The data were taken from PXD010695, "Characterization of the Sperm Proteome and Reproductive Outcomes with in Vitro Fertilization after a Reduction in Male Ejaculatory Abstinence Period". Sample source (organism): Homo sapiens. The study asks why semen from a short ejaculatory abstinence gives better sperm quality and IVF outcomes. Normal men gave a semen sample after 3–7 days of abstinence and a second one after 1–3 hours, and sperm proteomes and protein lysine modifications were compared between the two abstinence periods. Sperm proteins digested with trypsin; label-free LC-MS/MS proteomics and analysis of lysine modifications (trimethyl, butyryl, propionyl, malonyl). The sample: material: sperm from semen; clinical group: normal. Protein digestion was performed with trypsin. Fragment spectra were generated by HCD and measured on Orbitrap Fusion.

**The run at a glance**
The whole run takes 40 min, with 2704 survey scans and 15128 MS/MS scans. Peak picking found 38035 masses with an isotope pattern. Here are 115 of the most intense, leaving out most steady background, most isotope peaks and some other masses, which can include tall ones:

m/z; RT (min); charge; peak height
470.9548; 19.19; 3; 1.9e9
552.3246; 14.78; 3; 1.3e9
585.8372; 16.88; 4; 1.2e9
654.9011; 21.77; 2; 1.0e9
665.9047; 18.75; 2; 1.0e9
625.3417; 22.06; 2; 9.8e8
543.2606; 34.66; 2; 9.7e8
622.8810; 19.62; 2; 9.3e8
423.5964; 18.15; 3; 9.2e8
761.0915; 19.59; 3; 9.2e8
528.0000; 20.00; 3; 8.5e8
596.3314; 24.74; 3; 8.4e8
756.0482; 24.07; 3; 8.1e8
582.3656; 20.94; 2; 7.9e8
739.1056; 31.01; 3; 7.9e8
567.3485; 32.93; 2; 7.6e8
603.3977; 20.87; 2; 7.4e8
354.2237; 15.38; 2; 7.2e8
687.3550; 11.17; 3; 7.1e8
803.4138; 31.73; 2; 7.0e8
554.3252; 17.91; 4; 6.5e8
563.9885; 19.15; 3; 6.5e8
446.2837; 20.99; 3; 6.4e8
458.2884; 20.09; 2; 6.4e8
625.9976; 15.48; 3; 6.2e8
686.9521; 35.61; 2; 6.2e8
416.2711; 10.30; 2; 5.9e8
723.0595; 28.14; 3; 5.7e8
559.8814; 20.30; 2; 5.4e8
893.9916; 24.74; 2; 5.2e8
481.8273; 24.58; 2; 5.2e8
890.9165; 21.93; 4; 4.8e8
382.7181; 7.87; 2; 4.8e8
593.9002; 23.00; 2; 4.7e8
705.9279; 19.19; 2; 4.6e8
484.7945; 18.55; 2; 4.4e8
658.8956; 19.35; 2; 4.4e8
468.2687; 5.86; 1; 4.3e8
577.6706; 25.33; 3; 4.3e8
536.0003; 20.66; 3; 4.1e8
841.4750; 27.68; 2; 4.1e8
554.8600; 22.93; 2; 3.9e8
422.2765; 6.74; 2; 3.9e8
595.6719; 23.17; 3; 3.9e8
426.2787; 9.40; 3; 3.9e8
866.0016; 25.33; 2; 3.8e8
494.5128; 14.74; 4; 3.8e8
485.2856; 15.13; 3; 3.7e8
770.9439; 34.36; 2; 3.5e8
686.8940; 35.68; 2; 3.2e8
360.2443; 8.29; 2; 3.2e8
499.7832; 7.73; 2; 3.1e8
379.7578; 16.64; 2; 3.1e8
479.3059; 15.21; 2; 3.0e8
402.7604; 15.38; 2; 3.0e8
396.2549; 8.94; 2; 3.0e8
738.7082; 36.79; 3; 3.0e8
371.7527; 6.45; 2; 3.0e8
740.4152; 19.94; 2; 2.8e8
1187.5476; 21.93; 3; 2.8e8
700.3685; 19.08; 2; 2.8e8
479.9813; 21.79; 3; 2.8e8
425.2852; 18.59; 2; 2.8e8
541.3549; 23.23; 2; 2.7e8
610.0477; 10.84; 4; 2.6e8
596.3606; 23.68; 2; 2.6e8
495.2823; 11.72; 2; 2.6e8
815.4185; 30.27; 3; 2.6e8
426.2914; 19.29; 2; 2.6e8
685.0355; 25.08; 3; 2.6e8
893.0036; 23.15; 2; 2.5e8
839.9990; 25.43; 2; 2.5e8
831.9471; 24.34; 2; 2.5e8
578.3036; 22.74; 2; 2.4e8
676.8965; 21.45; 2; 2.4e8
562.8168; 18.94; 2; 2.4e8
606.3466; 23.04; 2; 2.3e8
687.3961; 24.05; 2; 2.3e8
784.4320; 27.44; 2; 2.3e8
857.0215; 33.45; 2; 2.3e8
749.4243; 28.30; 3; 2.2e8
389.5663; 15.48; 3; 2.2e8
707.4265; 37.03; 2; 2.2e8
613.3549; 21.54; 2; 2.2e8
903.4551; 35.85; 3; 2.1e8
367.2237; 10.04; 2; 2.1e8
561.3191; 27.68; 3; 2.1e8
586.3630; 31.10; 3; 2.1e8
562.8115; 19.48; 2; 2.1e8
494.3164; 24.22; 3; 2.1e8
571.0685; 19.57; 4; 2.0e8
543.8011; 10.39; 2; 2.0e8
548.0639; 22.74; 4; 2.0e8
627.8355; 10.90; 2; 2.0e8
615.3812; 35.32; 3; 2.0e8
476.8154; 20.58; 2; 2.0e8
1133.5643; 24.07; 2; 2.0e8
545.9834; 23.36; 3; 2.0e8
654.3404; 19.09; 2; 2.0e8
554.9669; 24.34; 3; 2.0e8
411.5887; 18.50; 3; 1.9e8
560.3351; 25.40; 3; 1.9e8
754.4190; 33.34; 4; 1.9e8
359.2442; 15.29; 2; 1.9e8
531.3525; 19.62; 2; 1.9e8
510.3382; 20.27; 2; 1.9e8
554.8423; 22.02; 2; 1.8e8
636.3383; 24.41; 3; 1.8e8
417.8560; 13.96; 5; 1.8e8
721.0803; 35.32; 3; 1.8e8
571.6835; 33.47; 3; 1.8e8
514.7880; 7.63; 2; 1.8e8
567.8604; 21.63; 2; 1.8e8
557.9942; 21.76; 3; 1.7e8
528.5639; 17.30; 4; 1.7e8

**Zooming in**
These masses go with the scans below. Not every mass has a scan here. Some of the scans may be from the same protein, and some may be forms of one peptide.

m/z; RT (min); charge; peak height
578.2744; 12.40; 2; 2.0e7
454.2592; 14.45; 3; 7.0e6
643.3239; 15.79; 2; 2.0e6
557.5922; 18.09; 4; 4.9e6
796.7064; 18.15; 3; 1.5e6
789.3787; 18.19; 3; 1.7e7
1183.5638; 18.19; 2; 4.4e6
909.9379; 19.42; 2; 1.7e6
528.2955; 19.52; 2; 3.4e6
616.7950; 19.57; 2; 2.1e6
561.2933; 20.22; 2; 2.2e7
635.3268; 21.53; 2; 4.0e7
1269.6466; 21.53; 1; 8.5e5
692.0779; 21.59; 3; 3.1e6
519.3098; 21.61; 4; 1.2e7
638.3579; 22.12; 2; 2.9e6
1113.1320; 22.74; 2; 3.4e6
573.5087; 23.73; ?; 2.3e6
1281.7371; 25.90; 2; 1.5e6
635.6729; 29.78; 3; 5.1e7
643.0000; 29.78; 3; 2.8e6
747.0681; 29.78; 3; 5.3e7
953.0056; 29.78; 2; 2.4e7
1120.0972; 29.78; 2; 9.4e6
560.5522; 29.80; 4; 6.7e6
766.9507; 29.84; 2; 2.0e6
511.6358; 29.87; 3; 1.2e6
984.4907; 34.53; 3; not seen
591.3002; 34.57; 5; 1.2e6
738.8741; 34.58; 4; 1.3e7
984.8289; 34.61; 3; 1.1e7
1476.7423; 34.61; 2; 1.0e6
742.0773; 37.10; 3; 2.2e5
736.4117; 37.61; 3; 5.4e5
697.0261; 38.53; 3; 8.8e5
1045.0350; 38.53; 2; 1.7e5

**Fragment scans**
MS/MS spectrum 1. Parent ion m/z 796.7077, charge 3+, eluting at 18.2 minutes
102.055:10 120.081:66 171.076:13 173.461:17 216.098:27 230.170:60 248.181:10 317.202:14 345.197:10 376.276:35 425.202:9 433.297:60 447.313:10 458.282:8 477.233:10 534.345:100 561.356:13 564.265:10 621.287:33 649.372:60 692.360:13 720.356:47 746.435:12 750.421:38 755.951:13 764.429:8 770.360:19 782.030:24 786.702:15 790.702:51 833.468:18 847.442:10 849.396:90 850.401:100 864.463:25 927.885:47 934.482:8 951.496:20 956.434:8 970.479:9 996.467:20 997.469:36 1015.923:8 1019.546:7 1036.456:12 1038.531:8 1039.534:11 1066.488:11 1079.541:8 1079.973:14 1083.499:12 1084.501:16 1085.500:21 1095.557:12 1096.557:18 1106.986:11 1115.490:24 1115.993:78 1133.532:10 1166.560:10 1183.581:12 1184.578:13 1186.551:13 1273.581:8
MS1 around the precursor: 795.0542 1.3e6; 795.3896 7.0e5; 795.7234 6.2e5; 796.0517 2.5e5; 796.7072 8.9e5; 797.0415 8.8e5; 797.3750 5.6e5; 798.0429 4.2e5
Explained peaks: none made
Interpretation: not identified

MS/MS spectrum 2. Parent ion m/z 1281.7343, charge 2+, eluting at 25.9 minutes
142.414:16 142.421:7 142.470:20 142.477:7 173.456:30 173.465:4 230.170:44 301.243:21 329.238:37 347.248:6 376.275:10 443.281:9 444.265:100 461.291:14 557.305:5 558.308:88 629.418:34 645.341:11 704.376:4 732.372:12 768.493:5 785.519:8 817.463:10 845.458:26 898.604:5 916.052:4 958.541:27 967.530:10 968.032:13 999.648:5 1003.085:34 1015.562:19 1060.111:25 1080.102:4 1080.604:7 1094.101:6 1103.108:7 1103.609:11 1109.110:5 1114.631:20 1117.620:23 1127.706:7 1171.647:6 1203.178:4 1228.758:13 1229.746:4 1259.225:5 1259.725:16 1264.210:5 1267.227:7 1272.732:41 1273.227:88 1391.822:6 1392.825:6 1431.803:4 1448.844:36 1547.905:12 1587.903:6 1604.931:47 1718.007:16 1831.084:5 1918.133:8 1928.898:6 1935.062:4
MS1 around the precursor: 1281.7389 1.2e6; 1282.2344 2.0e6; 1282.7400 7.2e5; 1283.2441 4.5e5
Explained peaks: 376.28: y1 +K[+229.1629], 629.42: y4 +PGV, 785.52: y5 +R, 898.60: y6 +L, 999.65: y7 +T, 1127.71: y8 +Q, 1228.76: y9 +T, 1391.82: y10 +Y, 1448.84: y11 +G, 1547.91: y12 +V, 1604.93: y13 +G, 1718.01: y14 +I, 1831.08: y15 +L, 916.05: y15(2+), 1918.13: y16 +S, 1003.09: y17(2+) +S, 1060.11: y18(2+) +N, 1117.62: y19(2+) +N[+0.9840], 329.24: b1 +[+229.1629]-V, 444.27: b2 +N[+0.9840], 558.31: b3 +N, 645.34: b4 +S, 732.37: b5 +S, 845.46: b6 +L, 958.54: b7 +I, 1015.56: b8 +G, 1114.63: b9 +V, 1171.65: b10 +G, 967.53: b16(2+), 1094.10: b19(2+) +PGV, 768.49: y5-NH3, 1431.80: y11-NH3, 1587.90: y13-NH3, 1109.11: y19-NH3(2+), 301.24: a1, 704.38: a5, 817.46: a6, 1272.73: precursor-H2O(2+), 1273.23: precursor-NH3(2+), 230.17: tag ion, 968.03: b16(2+) iso1, 1392.83: y10 iso1
Interpretation: [+229.1629]-VN[+0.9840]NSSLIGVGYTQTLRPGVK[+229.1629] (weak); or [+229.1629]-VNN[+0.9840]SSLIGVGYTQTLRPGVK[+229.1629] (weak)
Positional isomers that this scan does not fully resolve.
Protein: Non-selective voltage-gated ion channel VDAC2 (VDAC2, P45880)

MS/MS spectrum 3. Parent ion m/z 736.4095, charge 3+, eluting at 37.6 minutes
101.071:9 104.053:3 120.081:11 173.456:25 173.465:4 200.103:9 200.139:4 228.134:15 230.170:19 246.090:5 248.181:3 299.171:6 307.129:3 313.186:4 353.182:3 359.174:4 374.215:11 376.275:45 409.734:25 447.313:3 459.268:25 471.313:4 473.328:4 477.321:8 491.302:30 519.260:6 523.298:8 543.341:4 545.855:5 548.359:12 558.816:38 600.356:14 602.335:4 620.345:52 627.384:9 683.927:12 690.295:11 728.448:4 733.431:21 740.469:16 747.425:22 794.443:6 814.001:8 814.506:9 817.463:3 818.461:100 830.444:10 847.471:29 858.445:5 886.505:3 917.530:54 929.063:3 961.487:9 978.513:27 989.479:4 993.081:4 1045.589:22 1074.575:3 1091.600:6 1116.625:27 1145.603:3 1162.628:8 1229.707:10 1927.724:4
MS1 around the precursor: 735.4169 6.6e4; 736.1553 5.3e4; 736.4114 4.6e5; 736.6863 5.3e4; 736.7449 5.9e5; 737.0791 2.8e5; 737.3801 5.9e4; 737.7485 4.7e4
Explained peaks: 376.28: y1 +K[+229.1629], 491.30: y2 +D, 620.35: y3 +E, 733.43: y4 +L, 847.47: y5 +N, 978.51: y6 +M, 1091.60: y7 +L, 1162.63: y8 +A, 471.31: b2 +[+229.1629]-LQ, 600.36: b3 +E, 747.43: b4 +F, 818.46: b5 +A, 917.53: b6 +V, 1045.59: b7 +Q, 1116.63: b8 +A, 1229.71: b9 +L, 602.34: y3-H2O, 830.44: y5-NH3, 961.49: y6-NH3, 1074.58: y7-NH3, 1145.60: y8-NH3, 200.10: QA internal, 200.14: VQ-CO internal, 228.13: VQ internal, 246.09: MN internal, 299.17: AVQ internal, 313.19: QAL internal, 359.17: LMN internal, 101.07: imm. Q, 104.05: imm. M, 120.08: imm. F, 230.17: tag ion
Interpretation: [+229.1629]-LQEFAVQALMNLEDK[+229.1629] (very strong)
Protein: Cation channel sperm-associated protein 2 (CATSPER2, Q96P56)

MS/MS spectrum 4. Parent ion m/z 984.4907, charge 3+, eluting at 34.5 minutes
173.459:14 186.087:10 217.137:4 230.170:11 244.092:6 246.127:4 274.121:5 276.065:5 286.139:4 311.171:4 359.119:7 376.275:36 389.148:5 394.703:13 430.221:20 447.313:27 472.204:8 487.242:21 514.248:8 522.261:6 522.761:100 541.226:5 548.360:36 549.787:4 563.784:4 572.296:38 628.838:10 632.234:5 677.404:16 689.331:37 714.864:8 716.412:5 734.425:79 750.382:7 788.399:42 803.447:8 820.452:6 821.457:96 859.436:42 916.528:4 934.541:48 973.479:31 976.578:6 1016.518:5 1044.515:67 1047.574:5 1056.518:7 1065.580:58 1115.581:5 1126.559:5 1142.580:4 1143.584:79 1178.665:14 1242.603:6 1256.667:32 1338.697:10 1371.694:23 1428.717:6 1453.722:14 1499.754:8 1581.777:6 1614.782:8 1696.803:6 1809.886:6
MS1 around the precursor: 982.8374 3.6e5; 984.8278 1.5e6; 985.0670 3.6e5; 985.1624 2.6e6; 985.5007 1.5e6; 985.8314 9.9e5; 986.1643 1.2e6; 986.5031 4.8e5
Explained peaks: none made
Interpretation: unassigned

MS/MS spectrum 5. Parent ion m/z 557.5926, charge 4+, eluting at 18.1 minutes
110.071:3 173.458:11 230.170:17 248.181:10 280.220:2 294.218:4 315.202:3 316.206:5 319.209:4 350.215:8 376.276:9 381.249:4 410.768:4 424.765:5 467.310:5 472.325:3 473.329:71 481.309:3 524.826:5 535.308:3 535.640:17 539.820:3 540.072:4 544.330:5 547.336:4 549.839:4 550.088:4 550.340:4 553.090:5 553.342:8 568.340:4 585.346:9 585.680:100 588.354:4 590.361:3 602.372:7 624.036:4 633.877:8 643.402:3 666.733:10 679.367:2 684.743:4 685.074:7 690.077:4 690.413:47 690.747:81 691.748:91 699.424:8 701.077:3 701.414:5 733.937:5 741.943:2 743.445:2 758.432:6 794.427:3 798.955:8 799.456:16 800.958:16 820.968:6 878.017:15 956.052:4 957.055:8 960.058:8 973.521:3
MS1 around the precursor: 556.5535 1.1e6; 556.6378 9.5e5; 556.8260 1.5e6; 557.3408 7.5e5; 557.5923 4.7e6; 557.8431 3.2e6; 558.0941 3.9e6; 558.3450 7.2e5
Explained peaks: 376.28: y1 +K[+229.1629], 473.33: y2 +P, 588.35: y3 +D, 590.36: y6(2+) +SFK[+229.1629], 633.88: y7(2+) +S, 690.41: y8(2+) +I, 733.94: y9(2+) +S, 820.97: y11(2+) +SS, 294.22: b1(2+) +[+229.1629]-K[+229.1629], 381.25: b3(2+) +SS, 424.77: b4(2+) +S, 481.31: b5(2+) +I, 524.83: b6(2+) +S, 568.34: b7(2+) +S, 547.34: b9(3+) +FK[+229.1629], 878.02: b10(2+) +D, 585.68: b10(3+), 553.09: precursor-H2O(4+), 230.17: tag ion, 553.34: precursor-H2O(4+) iso1
Interpretation: [+229.1629]-K[+229.1629]SSSISSFK[+229.1629]DPK[+229.1629] (very strong)
Protein: Plastin-2 (LCP1, P13796)

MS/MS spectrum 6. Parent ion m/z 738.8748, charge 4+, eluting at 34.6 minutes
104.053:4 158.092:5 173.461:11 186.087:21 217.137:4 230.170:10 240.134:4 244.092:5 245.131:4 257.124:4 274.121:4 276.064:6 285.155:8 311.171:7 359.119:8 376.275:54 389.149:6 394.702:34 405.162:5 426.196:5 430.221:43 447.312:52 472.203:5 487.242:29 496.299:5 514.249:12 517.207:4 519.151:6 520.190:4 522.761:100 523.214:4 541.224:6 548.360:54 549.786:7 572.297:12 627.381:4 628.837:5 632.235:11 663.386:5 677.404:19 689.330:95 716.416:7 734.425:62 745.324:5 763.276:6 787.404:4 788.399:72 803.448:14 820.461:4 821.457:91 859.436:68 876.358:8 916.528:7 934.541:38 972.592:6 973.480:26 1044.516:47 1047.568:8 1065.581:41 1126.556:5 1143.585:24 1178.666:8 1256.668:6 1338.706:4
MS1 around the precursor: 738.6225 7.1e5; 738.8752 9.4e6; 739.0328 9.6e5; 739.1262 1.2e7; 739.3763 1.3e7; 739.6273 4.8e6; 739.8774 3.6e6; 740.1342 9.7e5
Explained peaks: 376.28: y1 +K[+229.1629], 447.31: y2 +A, 548.36: y3 +T, 677.40: y4 +E, 734.43: y5 +G, 821.46: y6 +S, 934.54: y7 +L, 1065.58: y8 +M, 1178.67: y9 +I, 1338.71: y10 +C[+57.0215], 689.33: b5, 788.40: b6 +V, 859.44: b7 +A, 973.48: b8 +N, 1044.52: b9 +A, 1143.59: b10 +V, 1256.67: b11 +L, 716.42: y5-H2O, 803.45: y6-H2O, 916.53: y7-H2O, 1047.57: y8-H2O, 1126.56: b10-NH3, 158.09: AN-CO internal, 186.09: AN internal, 217.14: IM-CO internal, 244.09: DGA internal, 245.13: IM internal, 257.12: ANA internal, 274.12: C[+57.0215]I internal, 276.06: DC[+57.0215] internal, 285.16: VAN internal, 359.12: DGAD internal, 389.15: DC[+57.0215]I internal, 405.16: C[+57.0215]IM internal, 520.19: DC[+57.0215]IM internal, 104.05: imm. M, 230.17: tag ion
Interpretation: [+229.1629]-AEGSDVANAVLDGADC[+57.0215]IMLSGETAK[+229.1629] (very strong)
Protein: Pyruvate kinase PKM (PKM, P14618)

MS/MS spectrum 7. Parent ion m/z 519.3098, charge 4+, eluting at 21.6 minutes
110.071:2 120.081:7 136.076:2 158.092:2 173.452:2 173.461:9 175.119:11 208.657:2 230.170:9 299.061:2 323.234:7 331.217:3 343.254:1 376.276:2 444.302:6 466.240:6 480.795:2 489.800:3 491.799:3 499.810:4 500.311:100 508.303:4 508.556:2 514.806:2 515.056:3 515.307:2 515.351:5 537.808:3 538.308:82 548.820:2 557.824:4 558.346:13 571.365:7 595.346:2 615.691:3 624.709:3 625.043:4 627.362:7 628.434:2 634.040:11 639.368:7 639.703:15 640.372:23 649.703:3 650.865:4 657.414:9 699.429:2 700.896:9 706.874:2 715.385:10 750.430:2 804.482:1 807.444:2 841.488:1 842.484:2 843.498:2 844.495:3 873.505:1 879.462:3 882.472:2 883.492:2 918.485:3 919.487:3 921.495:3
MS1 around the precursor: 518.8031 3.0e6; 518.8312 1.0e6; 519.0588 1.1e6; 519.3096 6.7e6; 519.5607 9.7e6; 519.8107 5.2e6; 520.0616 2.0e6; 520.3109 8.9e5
Explained peaks: 175.12: y1 +R, 323.23: y3(2+) +IK[+229.1629], 500.31: y6(2+) +PQE, 557.82: y7(2+) +D, 331.22: b1 +[+229.1629]-T, 444.30: b2 +I, 558.35: b3 +N, 657.41: b4 +V, 804.48: b5 +F, 480.80: b6(2+) +R, 538.31: b7(2+) +D, 650.87: b9(2+) +PQ, 715.39: b10(2+) +E, 634.04: b12(3+) +IK[+229.1629], 158.09: y1-NH3, 515.35: y2-NH3, 628.43: y3-NH3, 491.80: y6-NH3(2+), 548.82: y7-H2O(2+), 627.36: y8-NH3(2+), 700.90: y9-NH3(2+), 750.43: y10-NH3(2+), 807.44: y11-NH3(2+), 706.87: b10-NH3(2+), 514.81: precursor-H2O(4+), 515.06: precursor-NH3(4+), 120.08: imm. F, 230.17: tag ion, 515.31: precursor-NH3(4+) iso1
Interpretation: [+229.1629]-TINVFRDPQEIK[+229.1629]R (very strong)
Protein: Dynein axonemal intermediate chain 2 (DNAI2, Q9GZS0)

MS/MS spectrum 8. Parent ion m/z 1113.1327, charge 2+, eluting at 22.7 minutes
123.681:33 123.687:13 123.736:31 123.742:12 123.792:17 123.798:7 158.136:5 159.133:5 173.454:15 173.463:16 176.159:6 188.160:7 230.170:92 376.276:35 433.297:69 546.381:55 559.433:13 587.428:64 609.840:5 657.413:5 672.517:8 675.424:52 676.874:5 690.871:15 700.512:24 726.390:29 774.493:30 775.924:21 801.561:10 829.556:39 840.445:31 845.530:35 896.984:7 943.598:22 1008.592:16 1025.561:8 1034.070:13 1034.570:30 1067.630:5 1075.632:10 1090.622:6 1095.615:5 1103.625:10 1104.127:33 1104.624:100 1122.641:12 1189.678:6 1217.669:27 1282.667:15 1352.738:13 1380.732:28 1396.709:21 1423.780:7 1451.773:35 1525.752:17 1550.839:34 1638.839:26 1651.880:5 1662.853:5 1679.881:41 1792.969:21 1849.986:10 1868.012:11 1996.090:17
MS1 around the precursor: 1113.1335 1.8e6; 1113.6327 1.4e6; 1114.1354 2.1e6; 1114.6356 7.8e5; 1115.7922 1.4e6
Explained peaks: 376.28: y1 +K[+229.1629], 433.30: y2 +G, 546.38: y3 +L, 675.42: y4 +E, 774.49: y5 +V, 845.53: y6 +A, 1008.59: y7 +Y, 1122.64: y8 +N, 1282.67: y9 +C[+57.0215], 1396.71: y10 +N, 1525.75: y11 +E, 1638.84: y12 +L, 587.43: b1 +[+229.1629]-K[+229.1629], 700.51: b2 +L, 829.56: b3 +E, 943.60: b4 +N, 1103.63: b5 +C[+57.0215], 1217.67: b6 +N, 1380.73: b7 +Y, 690.87: b7(2+), 1451.77: b8 +A, 726.39: b8(2+), 1550.84: b9 +V, 775.92: b9(2+), 1679.88: b10 +E, 840.45: b10(2+), 1792.97: b11 +L, 896.98: b11(2+), 1849.99: b12 +G, 657.41: y4-H2O, 1662.85: b10-NH3, 559.43: a1, 672.52: a2, 801.56: a3, 1075.63: a5, 1189.68: a6, 1352.74: a7, 1423.78: a8, 1651.88: a10, 1104.13: precursor-H2O(2+), 1104.62: precursor-NH3(2+), 230.17: tag ion
Interpretation: [+229.1629]-K[+229.1629]LENC[+57.0215]NYAVELGK[+229.1629] (weak); or [+229.1629]-K[+229.1629]IENC[+57.0215]NYAVELGK[+229.1629] (very weak)
Leucine and isoleucine cannot be told apart here.
Protein: Plastin-2 (LCP1, P13796) (or a close relative)

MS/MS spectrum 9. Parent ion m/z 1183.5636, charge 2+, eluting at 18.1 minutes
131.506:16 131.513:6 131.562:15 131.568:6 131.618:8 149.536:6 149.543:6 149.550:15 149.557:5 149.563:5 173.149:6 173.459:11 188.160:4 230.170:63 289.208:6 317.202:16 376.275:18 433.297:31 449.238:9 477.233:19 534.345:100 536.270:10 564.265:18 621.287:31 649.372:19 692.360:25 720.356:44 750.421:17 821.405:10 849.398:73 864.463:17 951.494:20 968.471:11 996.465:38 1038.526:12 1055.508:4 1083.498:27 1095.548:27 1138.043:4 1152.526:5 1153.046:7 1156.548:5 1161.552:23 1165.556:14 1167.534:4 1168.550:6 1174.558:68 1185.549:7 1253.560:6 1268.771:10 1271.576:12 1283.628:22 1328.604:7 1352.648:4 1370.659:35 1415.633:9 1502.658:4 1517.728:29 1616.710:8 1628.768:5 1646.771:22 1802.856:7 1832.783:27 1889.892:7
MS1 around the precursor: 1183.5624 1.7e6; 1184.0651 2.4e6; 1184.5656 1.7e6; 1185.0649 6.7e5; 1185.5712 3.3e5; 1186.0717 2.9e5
Explained peaks: 376.28: y1 +K[+229.1629], 433.30: y2 +G, 534.35: y3 +T, 649.37: y4 +D, 750.42: y5 +T, 864.46: y6 +N, 951.49: y7 +S, 1038.53: y8 +S, 1095.55: y9 +G, 1283.63: y11 +TS, 1370.66: y12 +S, 1517.73: y13 +F, 1646.77: y14 +E, 1802.86: y16 +GV, 1889.89: y17 +S, 317.20: b1 +[+229.1629]-S, 477.23: b2 +C[+57.0215], 564.27: b3 +S, 621.29: b4 +G, 720.36: b5 +V, 849.40: b6 +E, 996.47: b7 +F, 1083.50: b8 +S, 1271.58: b10 +TS, 1328.60: b11 +G, 1415.63: b12 +S, 1502.66: b13 +S, 1616.71: b14 +N, 1832.78: b16 +TD, 1165.56: y10-NH3, 1352.65: y12-H2O, 1628.77: y14-H2O, 1253.56: b10-H2O, 289.21: a1, 449.24: a2, 536.27: a3, 692.36: a5, 821.41: a6, 968.47: a7, 1055.51: a8, 1174.56: precursor-H2O(2+), 230.17: tag ion
Interpretation: [+229.1629]-SC[+57.0215]SGVEFSTSGSSNTDTGK[+229.1629] (very strong)
Protein: Non-selective voltage-gated ion channel VDAC2 (VDAC2, P45880)

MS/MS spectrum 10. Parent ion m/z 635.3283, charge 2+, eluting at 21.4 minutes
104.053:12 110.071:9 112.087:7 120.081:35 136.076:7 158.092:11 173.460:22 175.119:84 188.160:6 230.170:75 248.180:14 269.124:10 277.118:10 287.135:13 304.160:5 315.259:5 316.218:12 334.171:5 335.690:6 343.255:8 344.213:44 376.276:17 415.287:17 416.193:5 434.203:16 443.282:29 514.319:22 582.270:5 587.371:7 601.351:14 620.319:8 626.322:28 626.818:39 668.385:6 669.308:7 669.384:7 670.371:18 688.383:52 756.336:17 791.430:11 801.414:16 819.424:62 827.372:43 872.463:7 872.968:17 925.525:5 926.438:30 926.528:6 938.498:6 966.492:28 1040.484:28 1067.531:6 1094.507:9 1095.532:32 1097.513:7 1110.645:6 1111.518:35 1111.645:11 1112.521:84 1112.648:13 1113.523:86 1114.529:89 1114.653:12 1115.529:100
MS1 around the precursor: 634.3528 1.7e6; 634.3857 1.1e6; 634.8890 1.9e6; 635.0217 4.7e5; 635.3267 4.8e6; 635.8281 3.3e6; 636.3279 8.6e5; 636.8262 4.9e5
Explained peaks: 175.12: y1 +R, 304.16: y2 +E, 582.27: y4 +MF, 669.31: y5 +S, 756.34: y6 +S, 827.37: y7 +A, 926.44: y8 +V, 344.21: b1 +[+229.1629]-N, 443.28: b2 +V, 514.32: b3 +A, 601.35: b4 +S, 688.38: b5 +S, 819.42: b6 +M, 966.49: b7 +F, 1095.53: b8 +E, 158.09: y1-NH3, 287.14: y2-NH3, 434.20: y3-NH3, 670.37: b5-H2O, 801.41: b6-H2O, 316.22: a1, 415.29: a2, 791.43: a6, 938.50: a7, 626.32: precursor-H2O(2+), 626.82: precursor-NH3(2+), 277.12: FE internal, 104.05: imm. M, 112.09: imm. R-NH3, 120.08: imm. F, 230.17: tag ion
Interpretation: [+229.1629]-NVASSMFER (very strong)
Protein: Dynein axonemal intermediate chain 2 (DNAI2, Q9GZS0)

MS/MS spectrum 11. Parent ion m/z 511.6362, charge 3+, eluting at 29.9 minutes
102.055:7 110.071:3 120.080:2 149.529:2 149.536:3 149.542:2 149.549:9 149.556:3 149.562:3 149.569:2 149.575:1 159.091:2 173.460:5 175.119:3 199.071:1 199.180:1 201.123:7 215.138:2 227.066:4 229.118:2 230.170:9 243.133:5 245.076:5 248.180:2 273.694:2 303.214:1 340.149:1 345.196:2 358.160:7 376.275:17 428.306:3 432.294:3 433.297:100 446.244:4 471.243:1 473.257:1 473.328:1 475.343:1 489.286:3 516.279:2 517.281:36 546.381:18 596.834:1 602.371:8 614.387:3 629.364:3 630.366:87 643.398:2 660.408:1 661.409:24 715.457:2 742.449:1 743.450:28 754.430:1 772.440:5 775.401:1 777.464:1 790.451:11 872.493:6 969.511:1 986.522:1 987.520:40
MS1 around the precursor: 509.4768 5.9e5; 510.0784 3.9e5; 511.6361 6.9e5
Explained peaks: 376.28: y1 +K[+229.1629], 433.30: y2 +G, 546.38: y3 +L, 273.69: y3(2+), 661.41: y4 +D, 790.45: y5 +E, 345.20: b1 +[+229.1629]-D, 446.24: b2 +T, 517.28: b3 +A, 630.37: b4 +L, 743.45: b5 +L, 872.49: b6 +E, 987.52: b7 +D, 643.40: y4-H2O, 772.44: y5-H2O, 969.51: b7-H2O, 489.29: a3, 602.37: a4, 715.46: a5, 201.12: DL-CO internal, 215.14: LE-CO internal, 227.07: ED-H2O internal, 229.12: DL internal, 243.13: LE internal, 245.08: ED internal, 340.15: LED-H2O internal, 358.16: LED internal, 471.24: LLED internal, 102.06: imm. E, 230.17: tag ion
Interpretation: [+229.1629]-DTALLEDLGK[+229.1629] (very strong)
Protein: Methyltransferase-like 26 (METTL26, Q96S19)

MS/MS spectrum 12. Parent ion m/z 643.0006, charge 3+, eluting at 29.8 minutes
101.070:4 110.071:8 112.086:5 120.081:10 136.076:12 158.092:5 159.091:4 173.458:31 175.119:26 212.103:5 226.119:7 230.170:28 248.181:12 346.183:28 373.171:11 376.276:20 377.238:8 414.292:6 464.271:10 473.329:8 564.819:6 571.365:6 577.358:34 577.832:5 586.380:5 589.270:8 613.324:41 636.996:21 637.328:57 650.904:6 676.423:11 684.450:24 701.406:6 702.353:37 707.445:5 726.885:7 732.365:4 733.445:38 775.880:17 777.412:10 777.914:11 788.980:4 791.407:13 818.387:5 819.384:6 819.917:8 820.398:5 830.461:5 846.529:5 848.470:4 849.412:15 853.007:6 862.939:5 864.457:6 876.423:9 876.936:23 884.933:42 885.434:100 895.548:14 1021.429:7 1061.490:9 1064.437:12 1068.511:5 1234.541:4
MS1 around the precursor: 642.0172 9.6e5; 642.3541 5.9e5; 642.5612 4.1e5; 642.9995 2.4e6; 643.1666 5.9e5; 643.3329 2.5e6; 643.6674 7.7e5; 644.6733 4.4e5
Explained peaks: 175.12: y1 +R, 346.18: y3 +GN, 589.27: y5 +NE, 702.35: y6 +L, 732.37: y14(2+), 775.88: y15(2+) +S, 377.24: b1 +[+229.1629]-F, 464.27: b2 +S, 577.36: b3 +L, 676.42: b4 +V, 733.45: b5 +G, 846.53: b6 +I, 158.09: y1-NH3, 1064.44: y10-NH3, 1234.54: y12-NH3, 637.00: precursor-H2O(3+), 637.33: precursor-NH3(3+), 101.07: imm. Q, 112.09: imm. R-NH3, 120.08: imm. F, 230.17: tag ion
Interpretation: [+229.1629]-FSLVGIGGQDLNEGNR + a sodium ion in place of a proton (+21.982 Da) (site open) (strong)
Protein: Plastin-2 (LCP1, P13796)

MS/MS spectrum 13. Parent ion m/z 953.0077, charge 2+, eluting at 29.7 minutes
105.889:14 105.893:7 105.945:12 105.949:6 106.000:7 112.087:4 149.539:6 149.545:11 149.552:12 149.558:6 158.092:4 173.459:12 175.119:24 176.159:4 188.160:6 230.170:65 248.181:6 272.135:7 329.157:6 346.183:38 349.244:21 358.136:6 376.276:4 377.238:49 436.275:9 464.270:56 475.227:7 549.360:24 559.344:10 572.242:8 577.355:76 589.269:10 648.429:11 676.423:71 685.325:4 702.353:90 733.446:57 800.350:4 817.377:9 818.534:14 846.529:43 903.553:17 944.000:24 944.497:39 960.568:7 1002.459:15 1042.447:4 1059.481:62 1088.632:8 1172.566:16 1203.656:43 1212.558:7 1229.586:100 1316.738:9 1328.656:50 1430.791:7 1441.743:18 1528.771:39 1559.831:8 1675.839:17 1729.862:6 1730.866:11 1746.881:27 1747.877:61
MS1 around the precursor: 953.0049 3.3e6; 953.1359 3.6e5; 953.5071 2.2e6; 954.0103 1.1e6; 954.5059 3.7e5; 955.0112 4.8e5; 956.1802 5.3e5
Against scan 12, this peptide measures about 21.98 Da lighter. Recurring here: scan 12's b3, b4, b5, b6, y1, y3, y5 and y6.
Explained peaks: 175.12: y1 +R, 346.18: y3 +GN, 475.23: y4 +E, 589.27: y5 +N, 702.35: y6 +L, 817.38: y7 +D, 1002.46: y9 +GQ, 1059.48: y10 +G, 1172.57: y11 +I, 1229.59: y12 +G, 1328.66: y13 +V, 1441.74: y14 +L, 1528.77: y15 +S, 377.24: b1 +[+229.1629]-F, 464.27: b2 +S, 577.36: b3 +L, 676.42: b4 +V, 733.45: b5 +G, 846.53: b6 +I, 903.55: b7 +G, 960.57: b8 +G, 1088.63: b9 +Q, 1203.66: b10 +D, 1316.74: b11 +L, 1430.79: b12 +N, 1559.83: b13 +E, 158.09: y1-NH3, 272.14: y2-NH3, 329.16: y3-NH3, 572.24: y5-NH3, 685.33: y6-NH3, 800.35: y7-NH3, 1042.45: y10-NH3, 1212.56: y12-NH3, 559.34: b3-H2O, 349.24: a1, 436.28: a2, 549.36: a3, 648.43: a4, 818.53: a6, 944.00: precursor-H2O(2+), 944.50: precursor-NH3(2+), 358.14: GGQD internal, 112.09: imm. R-NH3, 230.17: tag ion
Interpretation: [+229.1629]-FSLVGIGGQDLNEGNR (very strong)
Protein: Plastin-2 (LCP1, P13796)

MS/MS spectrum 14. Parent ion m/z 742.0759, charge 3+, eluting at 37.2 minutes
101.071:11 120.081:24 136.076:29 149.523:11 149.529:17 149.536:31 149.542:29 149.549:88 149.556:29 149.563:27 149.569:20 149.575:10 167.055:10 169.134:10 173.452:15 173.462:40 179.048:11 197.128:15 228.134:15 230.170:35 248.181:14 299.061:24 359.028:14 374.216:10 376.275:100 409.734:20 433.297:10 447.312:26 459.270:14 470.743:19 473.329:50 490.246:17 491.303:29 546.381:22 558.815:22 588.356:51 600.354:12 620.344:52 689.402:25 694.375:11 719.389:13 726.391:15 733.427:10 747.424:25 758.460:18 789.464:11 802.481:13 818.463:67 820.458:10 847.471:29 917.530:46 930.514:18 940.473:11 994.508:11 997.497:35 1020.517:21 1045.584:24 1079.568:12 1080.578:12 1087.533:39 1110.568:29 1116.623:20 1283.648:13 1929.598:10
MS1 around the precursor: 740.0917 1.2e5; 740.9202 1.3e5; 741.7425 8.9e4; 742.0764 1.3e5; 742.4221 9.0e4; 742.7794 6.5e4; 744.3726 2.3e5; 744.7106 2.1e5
Explained peaks: 376.28: y1 +K[+229.1629], 491.30: y2 +D, 620.34: y3 +E, 733.43: y4 +L, 847.47: y5 +N, 994.51: y6 +M[+15.9949], 600.35: b3 +[+229.1629]-LQE, 747.42: b4 +F, 818.46: b5 +A, 917.53: b6 +V, 1045.58: b7 +Q, 1116.62: b8 +A, 930.51: y6-CH4SO, 694.38: y10-H2O(2+), 101.07: imm. Q, 120.08: imm. F, 230.17: tag ion
Interpretation: [+229.1629]-LQEFAVQALM[+15.9949]NLEDK[+229.1629] picked at isotope +1 (very strong)
Protein: Cation channel sperm-associated protein 2 (CATSPER2, Q96P56)

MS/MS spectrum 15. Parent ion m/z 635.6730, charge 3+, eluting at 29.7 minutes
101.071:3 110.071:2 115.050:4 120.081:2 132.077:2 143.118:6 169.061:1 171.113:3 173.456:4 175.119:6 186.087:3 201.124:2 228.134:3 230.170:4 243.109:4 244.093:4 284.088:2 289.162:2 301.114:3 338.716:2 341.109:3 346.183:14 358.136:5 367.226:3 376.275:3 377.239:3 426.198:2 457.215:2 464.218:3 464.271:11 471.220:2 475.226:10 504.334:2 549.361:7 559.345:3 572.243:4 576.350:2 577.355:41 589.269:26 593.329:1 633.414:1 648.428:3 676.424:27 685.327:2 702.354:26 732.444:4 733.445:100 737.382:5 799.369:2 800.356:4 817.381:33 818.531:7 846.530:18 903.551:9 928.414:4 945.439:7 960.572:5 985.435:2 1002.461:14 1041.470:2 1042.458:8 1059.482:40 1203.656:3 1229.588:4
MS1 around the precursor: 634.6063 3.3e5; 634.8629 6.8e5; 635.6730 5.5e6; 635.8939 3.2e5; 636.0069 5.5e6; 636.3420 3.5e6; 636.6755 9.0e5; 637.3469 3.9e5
The same neutral mass as scan 13, in a different charge state and at about the same time. The peaks in common include that scan's y3, y4, y5, y6, y7, y9, y10 and y12.
Explained peaks: 175.12: y1 +R, 289.16: y2 +N, 346.18: y3 +G, 475.23: y4 +E, 589.27: y5 +N, 702.35: y6 +L, 817.38: y7 +D, 945.44: y8 +Q, 1002.46: y9 +G, 1059.48: y10 +G, 1229.59: y12 +GI, 377.24: b1 +[+229.1629]-F, 464.27: b2 +S, 577.36: b3 +L, 676.42: b4 +V, 733.45: b5 +G, 846.53: b6 +I, 903.55: b7 +G, 960.57: b8 +G, 1203.66: b10 +QD, 457.22: y4-H2O, 572.24: y5-NH3, 685.33: y6-NH3, 799.37: y7-H2O, 800.36: y7-NH3, 928.41: y8-NH3, 464.22: y8-H2O(2+), 985.44: y9-NH3, 1041.47: y10-H2O, 1042.46: y10-NH3, 559.35: b3-H2O, 549.36: a3, 648.43: a4, 818.53: a6, 115.05: GG internal, 143.12: GI-CO internal, 171.11: GI internal, 186.09: GQ internal, 201.12: SL internal, 228.13: LN internal, 243.11: GGQ internal, 244.09: QD internal, 301.11: GQD internal, 358.14: GGQD internal, 471.22: QDLN internal, 101.07: imm. Q, 120.08: imm. F, 230.17: tag ion
Interpretation: [+229.1629]-FSLVGIGGQDLNEGNR (very strong)
Protein: Plastin-2 (LCP1, P13796)

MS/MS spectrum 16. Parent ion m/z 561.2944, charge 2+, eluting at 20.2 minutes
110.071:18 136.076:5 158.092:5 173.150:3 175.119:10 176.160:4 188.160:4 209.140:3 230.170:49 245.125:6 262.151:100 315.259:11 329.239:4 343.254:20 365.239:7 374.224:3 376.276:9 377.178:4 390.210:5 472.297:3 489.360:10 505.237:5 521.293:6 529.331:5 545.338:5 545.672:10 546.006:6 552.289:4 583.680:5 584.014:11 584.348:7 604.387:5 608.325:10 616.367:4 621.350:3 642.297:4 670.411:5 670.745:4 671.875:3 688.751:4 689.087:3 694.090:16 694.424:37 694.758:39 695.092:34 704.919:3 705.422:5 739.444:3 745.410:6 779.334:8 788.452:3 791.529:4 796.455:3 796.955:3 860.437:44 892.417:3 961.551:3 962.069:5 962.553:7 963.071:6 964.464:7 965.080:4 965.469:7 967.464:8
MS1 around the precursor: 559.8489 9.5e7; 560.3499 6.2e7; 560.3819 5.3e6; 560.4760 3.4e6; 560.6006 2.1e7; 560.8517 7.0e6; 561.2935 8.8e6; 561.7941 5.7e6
Explained peaks: 175.12: y1 +R, 262.15: y2 +S, 377.18: y3 +D, 779.33: y6 +WSE, 343.25: b1 +[+229.1629]-I, 529.33: b2 +W, 616.37: b3 +S, 745.41: b4 +E, 860.44: b5 +D, 158.09: y1-NH3, 245.13: y2-NH3, 315.26: a1, 552.29: precursor-H2O(2+), 230.17: tag ion
Interpretation: [+229.1629]-IWSEDSR (very strong)
Protein: Dynein axonemal intermediate chain 2 (DNAI2, Q9GZS0)

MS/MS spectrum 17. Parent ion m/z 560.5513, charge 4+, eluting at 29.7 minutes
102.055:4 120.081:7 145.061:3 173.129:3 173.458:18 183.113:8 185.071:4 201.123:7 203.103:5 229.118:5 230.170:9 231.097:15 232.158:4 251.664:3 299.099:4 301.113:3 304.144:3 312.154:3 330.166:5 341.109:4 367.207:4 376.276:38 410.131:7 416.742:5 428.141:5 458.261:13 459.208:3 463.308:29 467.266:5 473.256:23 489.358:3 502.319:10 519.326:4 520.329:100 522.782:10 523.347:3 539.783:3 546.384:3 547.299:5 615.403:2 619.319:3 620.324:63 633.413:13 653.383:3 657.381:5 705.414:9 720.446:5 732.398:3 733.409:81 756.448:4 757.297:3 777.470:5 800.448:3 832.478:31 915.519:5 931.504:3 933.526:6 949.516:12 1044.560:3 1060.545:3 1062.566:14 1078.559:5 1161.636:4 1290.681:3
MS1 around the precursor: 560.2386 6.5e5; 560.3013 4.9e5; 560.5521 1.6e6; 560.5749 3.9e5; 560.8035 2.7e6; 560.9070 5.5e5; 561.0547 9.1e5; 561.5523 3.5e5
Explained peaks: 376.28: y1 +K[+229.1629], 463.31: y2 +S, 232.16: y2(2+), 520.33: y3 +G, 633.41: y4 +L, 720.45: y5 +S, 777.47: y6 +G, 949.52: y8 +N[+0.9840]G, 1078.56: y9 +E, 539.78: y9(2+), 473.26: b3 +[+229.1629]-GAD, 620.32: b4 +F, 733.41: b5 +L, 832.48: b6 +V, 933.53: b7 +T, 1062.57: b8 +E, 1161.64: b9 +V, 1290.68: b10 +E, 502.32: y3-H2O, 251.66: y3-H2O(2+), 615.40: y4-H2O, 931.50: y8-H2O, 1060.55: y9-H2O, 915.52: b7-H2O, 1044.56: b8-H2O, 705.41: a5, 145.06: GS internal, 173.13: VT-CO internal, 183.11: VT-H2O internal, 201.12: VT internal, 203.10: TE-CO internal, 229.12: EV internal, 231.10: TE internal, 312.15: VTE-H2O internal, 330.17: VTE internal, 459.21: TEVE internal, 102.06: imm. E, 120.08: imm. F, 230.17: tag ion
Interpretation: [+229.1629]-GADFLVTEVEN[+0.9840]GGSLGSK[+229.1629] (very strong)
Protein: Pyruvate kinase PKM (PKM, P14618)

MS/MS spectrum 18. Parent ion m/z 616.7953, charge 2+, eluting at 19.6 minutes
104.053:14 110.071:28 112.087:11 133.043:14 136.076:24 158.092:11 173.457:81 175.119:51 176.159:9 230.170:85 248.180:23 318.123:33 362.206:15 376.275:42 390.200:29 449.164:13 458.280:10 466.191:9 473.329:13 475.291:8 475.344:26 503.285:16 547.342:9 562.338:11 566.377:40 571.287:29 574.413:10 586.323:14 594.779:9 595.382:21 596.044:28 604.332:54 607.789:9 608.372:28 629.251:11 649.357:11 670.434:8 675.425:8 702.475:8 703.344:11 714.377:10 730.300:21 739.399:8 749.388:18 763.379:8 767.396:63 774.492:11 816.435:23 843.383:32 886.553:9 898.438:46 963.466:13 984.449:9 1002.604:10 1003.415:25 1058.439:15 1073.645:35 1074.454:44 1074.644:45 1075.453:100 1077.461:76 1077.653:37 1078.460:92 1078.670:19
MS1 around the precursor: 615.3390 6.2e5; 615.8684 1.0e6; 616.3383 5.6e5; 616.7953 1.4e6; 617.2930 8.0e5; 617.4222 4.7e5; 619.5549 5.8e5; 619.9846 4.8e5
Explained peaks: 175.12: y1 +R, 466.19: y3 +MC[+57.0215], 629.25: y4 +Y, 730.30: y5 +T, 843.38: y6 +L, 390.20: b1 +[+229.1629]-C[+57.0215], 503.29: b2 +L, 604.33: b3 +T, 767.40: b4 +Y, 898.44: b5 +M, 158.09: y1-NH3, 318.12: y2-NH3, 449.16: y3-NH3, 586.32: b3-H2O, 749.39: b4-H2O, 362.21: a1, 475.29: a2, 739.40: a4, 607.79: precursor-H2O(2+), 104.05: imm. M, 112.09: imm. R-NH3, 133.04: imm. C(cam), 136.08: imm. Y, 230.17: tag ion
Interpretation: [+229.1629]-C[+57.0215]LTYMC[+57.0215]R (very strong)
Protein: Armadillo repeat-containing protein 8 (ARMC8, Q8IUR7)

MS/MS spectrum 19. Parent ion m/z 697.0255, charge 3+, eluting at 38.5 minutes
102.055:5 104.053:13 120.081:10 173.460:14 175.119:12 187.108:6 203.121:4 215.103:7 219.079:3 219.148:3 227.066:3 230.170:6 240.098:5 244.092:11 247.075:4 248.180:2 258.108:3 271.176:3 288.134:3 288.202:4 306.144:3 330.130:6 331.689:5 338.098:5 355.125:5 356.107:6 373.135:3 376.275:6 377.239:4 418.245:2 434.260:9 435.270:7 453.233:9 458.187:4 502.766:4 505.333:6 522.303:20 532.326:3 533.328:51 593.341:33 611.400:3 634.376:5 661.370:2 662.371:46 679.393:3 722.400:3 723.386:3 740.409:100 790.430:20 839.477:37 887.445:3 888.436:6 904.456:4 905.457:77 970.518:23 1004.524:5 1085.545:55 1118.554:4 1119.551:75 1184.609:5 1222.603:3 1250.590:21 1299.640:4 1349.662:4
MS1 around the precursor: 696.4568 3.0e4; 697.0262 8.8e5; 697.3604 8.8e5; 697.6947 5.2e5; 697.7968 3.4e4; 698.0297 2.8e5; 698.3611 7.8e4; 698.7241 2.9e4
Explained peaks: 175.12: y1 +R, 288.20: y2 +I, 435.27: y3 +F, 522.30: y4 +S, 593.34: y5 +A, 740.41: y6 +F, 839.48: y7 +V, 970.52: y8 +M, 1085.55: y9 +D, 1184.61: y10 +V, 1299.64: y11 +D, 377.24: b1 +[+229.1629]-F, 434.26: b2 +G, 533.33: b3 +V, 662.37: b4 +E, 790.43: b5 +Q, 905.46: b6 +D, 1004.52: b7 +V, 1119.55: b8 +D, 1250.59: b9 +M, 1349.66: b10 +V, 271.18: y2-NH3, 418.25: y3-NH3, 722.40: y6-H2O, 723.39: y6-NH3, 887.45: b6-H2O, 888.44: b6-NH3, 505.33: a3, 634.38: a4, 1222.60: a9, 187.11: DV-CO internal, 215.10: DV internal, 219.08: DM-CO internal, 240.10: EQ-H2O internal, 244.09: QD internal, 247.08: DM internal, 258.11: EQ internal, 288.13: FAS-H2O internal, 306.14: FAS internal, 330.13: DVD internal, 355.13: EQD-H2O internal, 373.14: EQD internal, 458.19: QDVD internal, 102.06: imm. E, 104.05: imm. M, 120.08: imm. F, 230.17: tag ion
Interpretation: [+229.1629]-FGVEQDVDMVFASFIR (very strong)
Protein: Pyruvate kinase PKM (PKM, P14618)

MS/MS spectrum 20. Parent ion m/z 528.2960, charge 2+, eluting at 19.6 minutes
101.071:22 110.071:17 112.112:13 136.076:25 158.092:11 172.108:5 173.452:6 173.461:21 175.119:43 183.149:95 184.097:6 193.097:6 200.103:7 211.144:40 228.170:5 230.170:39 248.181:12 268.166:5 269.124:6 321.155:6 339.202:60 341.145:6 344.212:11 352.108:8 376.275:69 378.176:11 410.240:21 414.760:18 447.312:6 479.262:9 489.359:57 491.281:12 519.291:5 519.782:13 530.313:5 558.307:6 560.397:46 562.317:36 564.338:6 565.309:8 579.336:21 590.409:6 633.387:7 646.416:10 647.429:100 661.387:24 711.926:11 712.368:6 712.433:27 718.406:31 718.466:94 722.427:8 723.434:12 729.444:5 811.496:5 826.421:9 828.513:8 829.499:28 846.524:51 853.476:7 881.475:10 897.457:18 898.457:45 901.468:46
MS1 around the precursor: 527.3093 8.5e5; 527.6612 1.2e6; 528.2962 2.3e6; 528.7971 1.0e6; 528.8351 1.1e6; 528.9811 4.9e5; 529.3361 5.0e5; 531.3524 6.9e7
Explained peaks: 175.12: y1 +R, 565.31: y5, 712.37: y6 +F, 344.21: b1 +[+229.1629]-N, 491.28: b2 +F, 562.32: b3 +A, 661.39: b4 +V, 718.41: b5 +G, 881.48: b6 +Y, 158.09: y1-NH3, 321.16: y2-NH3, 378.18: y3-NH3, 633.39: a4, 853.48: a6, 519.29: precursor-H2O(2+), 519.78: precursor-NH3(2+), 136.08: imm. Y, 230.17: tag ion
Interpretation: [+229.1629]-NFAVGYR (very strong)
Protein: Non-selective voltage-gated ion channel VDAC2 (VDAC2, P45880)

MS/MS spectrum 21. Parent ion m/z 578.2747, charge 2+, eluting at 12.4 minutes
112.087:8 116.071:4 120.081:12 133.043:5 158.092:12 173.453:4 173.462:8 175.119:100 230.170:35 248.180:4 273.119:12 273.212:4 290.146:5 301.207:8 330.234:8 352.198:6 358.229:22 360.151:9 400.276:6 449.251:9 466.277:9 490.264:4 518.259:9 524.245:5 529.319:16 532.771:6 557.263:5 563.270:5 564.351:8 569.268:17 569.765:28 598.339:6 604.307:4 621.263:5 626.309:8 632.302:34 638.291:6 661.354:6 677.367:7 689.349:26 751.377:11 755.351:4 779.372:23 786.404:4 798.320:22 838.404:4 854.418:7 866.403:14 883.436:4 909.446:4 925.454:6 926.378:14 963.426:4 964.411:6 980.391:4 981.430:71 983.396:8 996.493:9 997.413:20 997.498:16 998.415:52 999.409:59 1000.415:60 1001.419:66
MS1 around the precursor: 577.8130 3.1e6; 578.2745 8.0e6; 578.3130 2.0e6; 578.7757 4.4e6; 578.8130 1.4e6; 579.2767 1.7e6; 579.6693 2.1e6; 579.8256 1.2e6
Explained peaks: 175.12: y1 +R, 290.15: y2 +D, 524.25: y4 +FS, 638.29: y5 +N, 798.32: y6 +C[+57.0215], 358.23: b1 +[+229.1629]-Q, 518.26: b2 +C[+57.0215], 632.30: b3 +N, 779.37: b4 +F, 866.40: b5 +S, 981.43: b6 +D, 158.09: y1-NH3, 273.12: y2-NH3, 360.15: y3-NH3, 621.26: y5-NH3, 963.43: b6-H2O, 964.41: b6-NH3, 330.23: a1, 490.26: a2, 604.31: a3, 751.38: a4, 838.40: a5, 569.27: precursor-H2O(2+), 569.77: precursor-NH3(2+), 112.09: imm. R-NH3, 120.08: imm. F, 133.04: imm. C(cam), 230.17: tag ion
Interpretation: [+229.1629]-QC[+57.0215]NFSDR (very strong)
Protein: Dynein axonemal intermediate chain 2 (DNAI2, Q9GZS0)
Another precursor seems to contribute: [+229.1629]-AVEC[+57.0215]PPPR (2+), giving 400.28: b2, 466.28: y4, 529.32: b3, 626.31: y5, 689.35: b4, 755.35: y6, 786.40: b5, 854.42: y7

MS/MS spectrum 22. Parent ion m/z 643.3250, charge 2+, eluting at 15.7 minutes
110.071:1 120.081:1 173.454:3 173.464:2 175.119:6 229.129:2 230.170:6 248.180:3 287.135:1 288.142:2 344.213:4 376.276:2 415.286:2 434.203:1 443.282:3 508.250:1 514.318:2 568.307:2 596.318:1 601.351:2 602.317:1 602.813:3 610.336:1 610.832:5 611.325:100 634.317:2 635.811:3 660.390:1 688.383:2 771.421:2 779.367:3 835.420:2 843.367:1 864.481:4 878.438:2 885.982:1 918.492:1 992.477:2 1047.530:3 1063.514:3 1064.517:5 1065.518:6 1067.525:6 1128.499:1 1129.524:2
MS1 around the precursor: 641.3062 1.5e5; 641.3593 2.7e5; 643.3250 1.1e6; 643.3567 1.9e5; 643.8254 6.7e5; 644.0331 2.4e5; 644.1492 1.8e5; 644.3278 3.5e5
Against scan 10, this peptide measures about 15.99 Da heavier. The peaks in common include scan 10's b1, b2, b3, b4, b5 and y1. Moved by the same mass: that scan's b6 to 835.42, y7 to 843.37.
Explained peaks: 175.12: y1 +R, 843.37: y7, 344.21: b1 +[+229.1629]-N, 443.28: b2 +V, 514.32: b3 +A, 601.35: b4 +S, 688.38: b5 +S, 835.42: b6 +M[+15.9949], 287.14: y2-NH3, 434.20: y3-NH3, 779.37: y7-CH4SO, 878.44: y8-CH4SO, 771.42: b6-CH4SO, 918.49: b7-CH4SO, 1047.53: b8-CH4SO, 415.29: a2, 660.39: a5, 611.33: precursor-CH4SO(2+), 634.32: precursor-H2O(2+), 120.08: imm. F, 230.17: tag ion
Interpretation: [+229.1629]-NVASSM[+15.9949]FER (strong)
Protein: Dynein axonemal intermediate chain 2 (DNAI2, Q9GZS0)

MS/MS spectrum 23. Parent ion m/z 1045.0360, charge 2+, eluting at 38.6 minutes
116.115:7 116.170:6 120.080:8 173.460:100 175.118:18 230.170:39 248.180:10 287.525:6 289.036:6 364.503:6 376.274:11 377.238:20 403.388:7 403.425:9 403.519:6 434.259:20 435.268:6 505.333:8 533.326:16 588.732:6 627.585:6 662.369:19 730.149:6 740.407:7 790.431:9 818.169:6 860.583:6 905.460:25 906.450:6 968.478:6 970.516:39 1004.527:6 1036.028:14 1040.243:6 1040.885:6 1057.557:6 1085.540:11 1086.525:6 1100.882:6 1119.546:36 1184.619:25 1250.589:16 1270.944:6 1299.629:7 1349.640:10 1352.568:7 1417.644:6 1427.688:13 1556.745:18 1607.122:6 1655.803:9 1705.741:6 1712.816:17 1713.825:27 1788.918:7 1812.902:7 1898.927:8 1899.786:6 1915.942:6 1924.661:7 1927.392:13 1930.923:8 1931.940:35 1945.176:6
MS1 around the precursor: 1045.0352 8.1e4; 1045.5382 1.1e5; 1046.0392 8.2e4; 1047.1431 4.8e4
The same neutral mass as scan 19, at another charge and at about the same time. Recurring here: scan 19's b10, y1, y3, y6, y8, y9, y10 and y11.
Explained peaks: 175.12: y1 +R, 435.27: y3 +FI, 740.41: y6 +FAS, 970.52: y8 +MV, 1085.54: y9 +D, 1184.62: y10 +V, 1299.63: y11 +D, 1427.69: y12 +Q, 1556.75: y13 +E, 1655.80: y14 +V, 1712.82: y15 +G, 377.24: b1 +[+229.1629]-F, 434.26: b2 +G, 533.33: b3 +V, 662.37: b4 +E, 790.43: b5 +Q, 905.46: b6 +D, 1004.53: b7 +V, 1119.55: b8 +D, 1250.59: b9 +M, 1349.64: b10 +V, 505.33: a3, 1036.03: precursor-H2O(2+), 120.08: imm. F, 230.17: tag ion, 1713.83: y15 iso1
Interpretation: [+229.1629]-FGVEQDVDMVFASFIR (very strong)
Protein: Pyruvate kinase PKM (PKM, P14618)

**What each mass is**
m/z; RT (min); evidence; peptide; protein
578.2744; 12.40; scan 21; [+229.1629]-QC[+57.0215]NFSDR; DNAI2
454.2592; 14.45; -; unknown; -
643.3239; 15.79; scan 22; [+229.1629]-NVASSM[+15.9949]FER; DNAI2
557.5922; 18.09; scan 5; [+229.1629]-K[+229.1629]SSSISSFK[+229.1629]DPK[+229.1629]; LCP1
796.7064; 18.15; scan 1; unknown; -
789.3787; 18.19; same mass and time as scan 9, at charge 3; [+229.1629]-SC[+57.0215]SGVEFSTSGSSNTDTGK[+229.1629]; VDAC2
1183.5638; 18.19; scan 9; [+229.1629]-SC[+57.0215]SGVEFSTSGSSNTDTGK[+229.1629]; VDAC2
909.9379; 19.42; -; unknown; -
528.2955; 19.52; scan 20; [+229.1629]-NFAVGYR; VDAC2
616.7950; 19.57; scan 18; [+229.1629]-C[+57.0215]LTYMC[+57.0215]R; ARMC8
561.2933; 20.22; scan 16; [+229.1629]-IWSEDSR; DNAI2
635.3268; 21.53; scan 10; [+229.1629]-NVASSMFER; DNAI2
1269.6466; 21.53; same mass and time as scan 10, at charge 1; [+229.1629]-NVASSMFER; DNAI2
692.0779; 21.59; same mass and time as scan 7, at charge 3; [+229.1629]-TINVFRDPQEIK[+229.1629]R; DNAI2
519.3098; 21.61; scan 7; [+229.1629]-TINVFRDPQEIK[+229.1629]R; DNAI2
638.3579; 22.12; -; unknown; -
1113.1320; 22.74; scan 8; [+229.1629]-K[+229.1629]LENC[+57.0215]NYAVELGK[+229.1629] (I or L uncertain); LCP1 (or a close relative)
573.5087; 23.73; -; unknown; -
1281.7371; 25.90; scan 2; [+229.1629]-VN[+0.9840]NSSLIGVGYTQTLRPGVK[+229.1629] (site uncertain); VDAC2
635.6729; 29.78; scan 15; [+229.1629]-FSLVGIGGQDLNEGNR; LCP1
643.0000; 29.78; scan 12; [+229.1629]-FSLVGIGGQDLNEGNR, carrying a sodium ion in place of a proton (+21.982 Da) at an undetermined site; LCP1
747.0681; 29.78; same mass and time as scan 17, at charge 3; [+229.1629]-GADFLVTEVEN[+0.9840]GGSLGSK[+229.1629]; PKM
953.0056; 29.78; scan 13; [+229.1629]-FSLVGIGGQDLNEGNR; LCP1
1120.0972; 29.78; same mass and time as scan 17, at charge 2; [+229.1629]-GADFLVTEVEN[+0.9840]GGSLGSK[+229.1629]; PKM
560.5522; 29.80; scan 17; [+229.1629]-GADFLVTEVEN[+0.9840]GGSLGSK[+229.1629]; PKM
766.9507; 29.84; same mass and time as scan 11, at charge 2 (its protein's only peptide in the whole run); [+229.1629]-DTALLEDLGK[+229.1629]; METTL26 (rests on one peptide)
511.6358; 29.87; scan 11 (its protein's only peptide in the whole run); [+229.1629]-DTALLEDLGK[+229.1629]; METTL26 (rests on one peptide)
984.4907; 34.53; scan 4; unknown; -
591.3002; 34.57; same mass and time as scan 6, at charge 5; [+229.1629]-AEGSDVANAVLDGADC[+57.0215]IMLSGETAK[+229.1629]; PKM
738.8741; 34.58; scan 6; [+229.1629]-AEGSDVANAVLDGADC[+57.0215]IMLSGETAK[+229.1629]; PKM
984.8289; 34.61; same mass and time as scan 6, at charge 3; [+229.1629]-AEGSDVANAVLDGADC[+57.0215]IMLSGETAK[+229.1629]; PKM
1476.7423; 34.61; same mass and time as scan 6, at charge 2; [+229.1629]-AEGSDVANAVLDGADC[+57.0215]IMLSGETAK[+229.1629]; PKM
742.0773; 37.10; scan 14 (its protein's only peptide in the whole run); [+229.1629]-LQEFAVQALM[+15.9949]NLEDK[+229.1629] picked at isotope +1; CATSPER2 (rests on one peptide)
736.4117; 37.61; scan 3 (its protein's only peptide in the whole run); [+229.1629]-LQEFAVQALMNLEDK[+229.1629]; CATSPER2 (rests on one peptide)
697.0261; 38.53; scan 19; [+229.1629]-FGVEQDVDMVFASFIR; PKM
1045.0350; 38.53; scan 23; [+229.1629]-FGVEQDVDMVFASFIR; PKM

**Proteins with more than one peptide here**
- Scans 2, 9 and 20: 3 peptides of Non-selective voltage-gated ion channel VDAC2 (VDAC2, P45880). These scans cover residues 46-64, 179-185 and 248-267 of its 294 residues.
- Scans 5, 8, 12, 13 and 15: 3 peptides of Plastin-2 (LCP1, P13796). These scans cover residues 456-468, 473-488 and 534-545 of its 627 residues. 1 of the peptides could also come from a close relative.
- Scans 6, 17, 19 and 23: 3 peptides of Pyruvate kinase PKM (PKM, P14618). These scans cover residues 189-206, 231-246 and 343-367 of its 531 residues.
- Scans 7, 10, 16, 21 and 22: 4 peptides of Dynein axonemal intermediate chain 2 (DNAI2, Q9GZS0). These scans cover residues 17-23, 151-163, 390-396 and 494-502 of its 605 residues.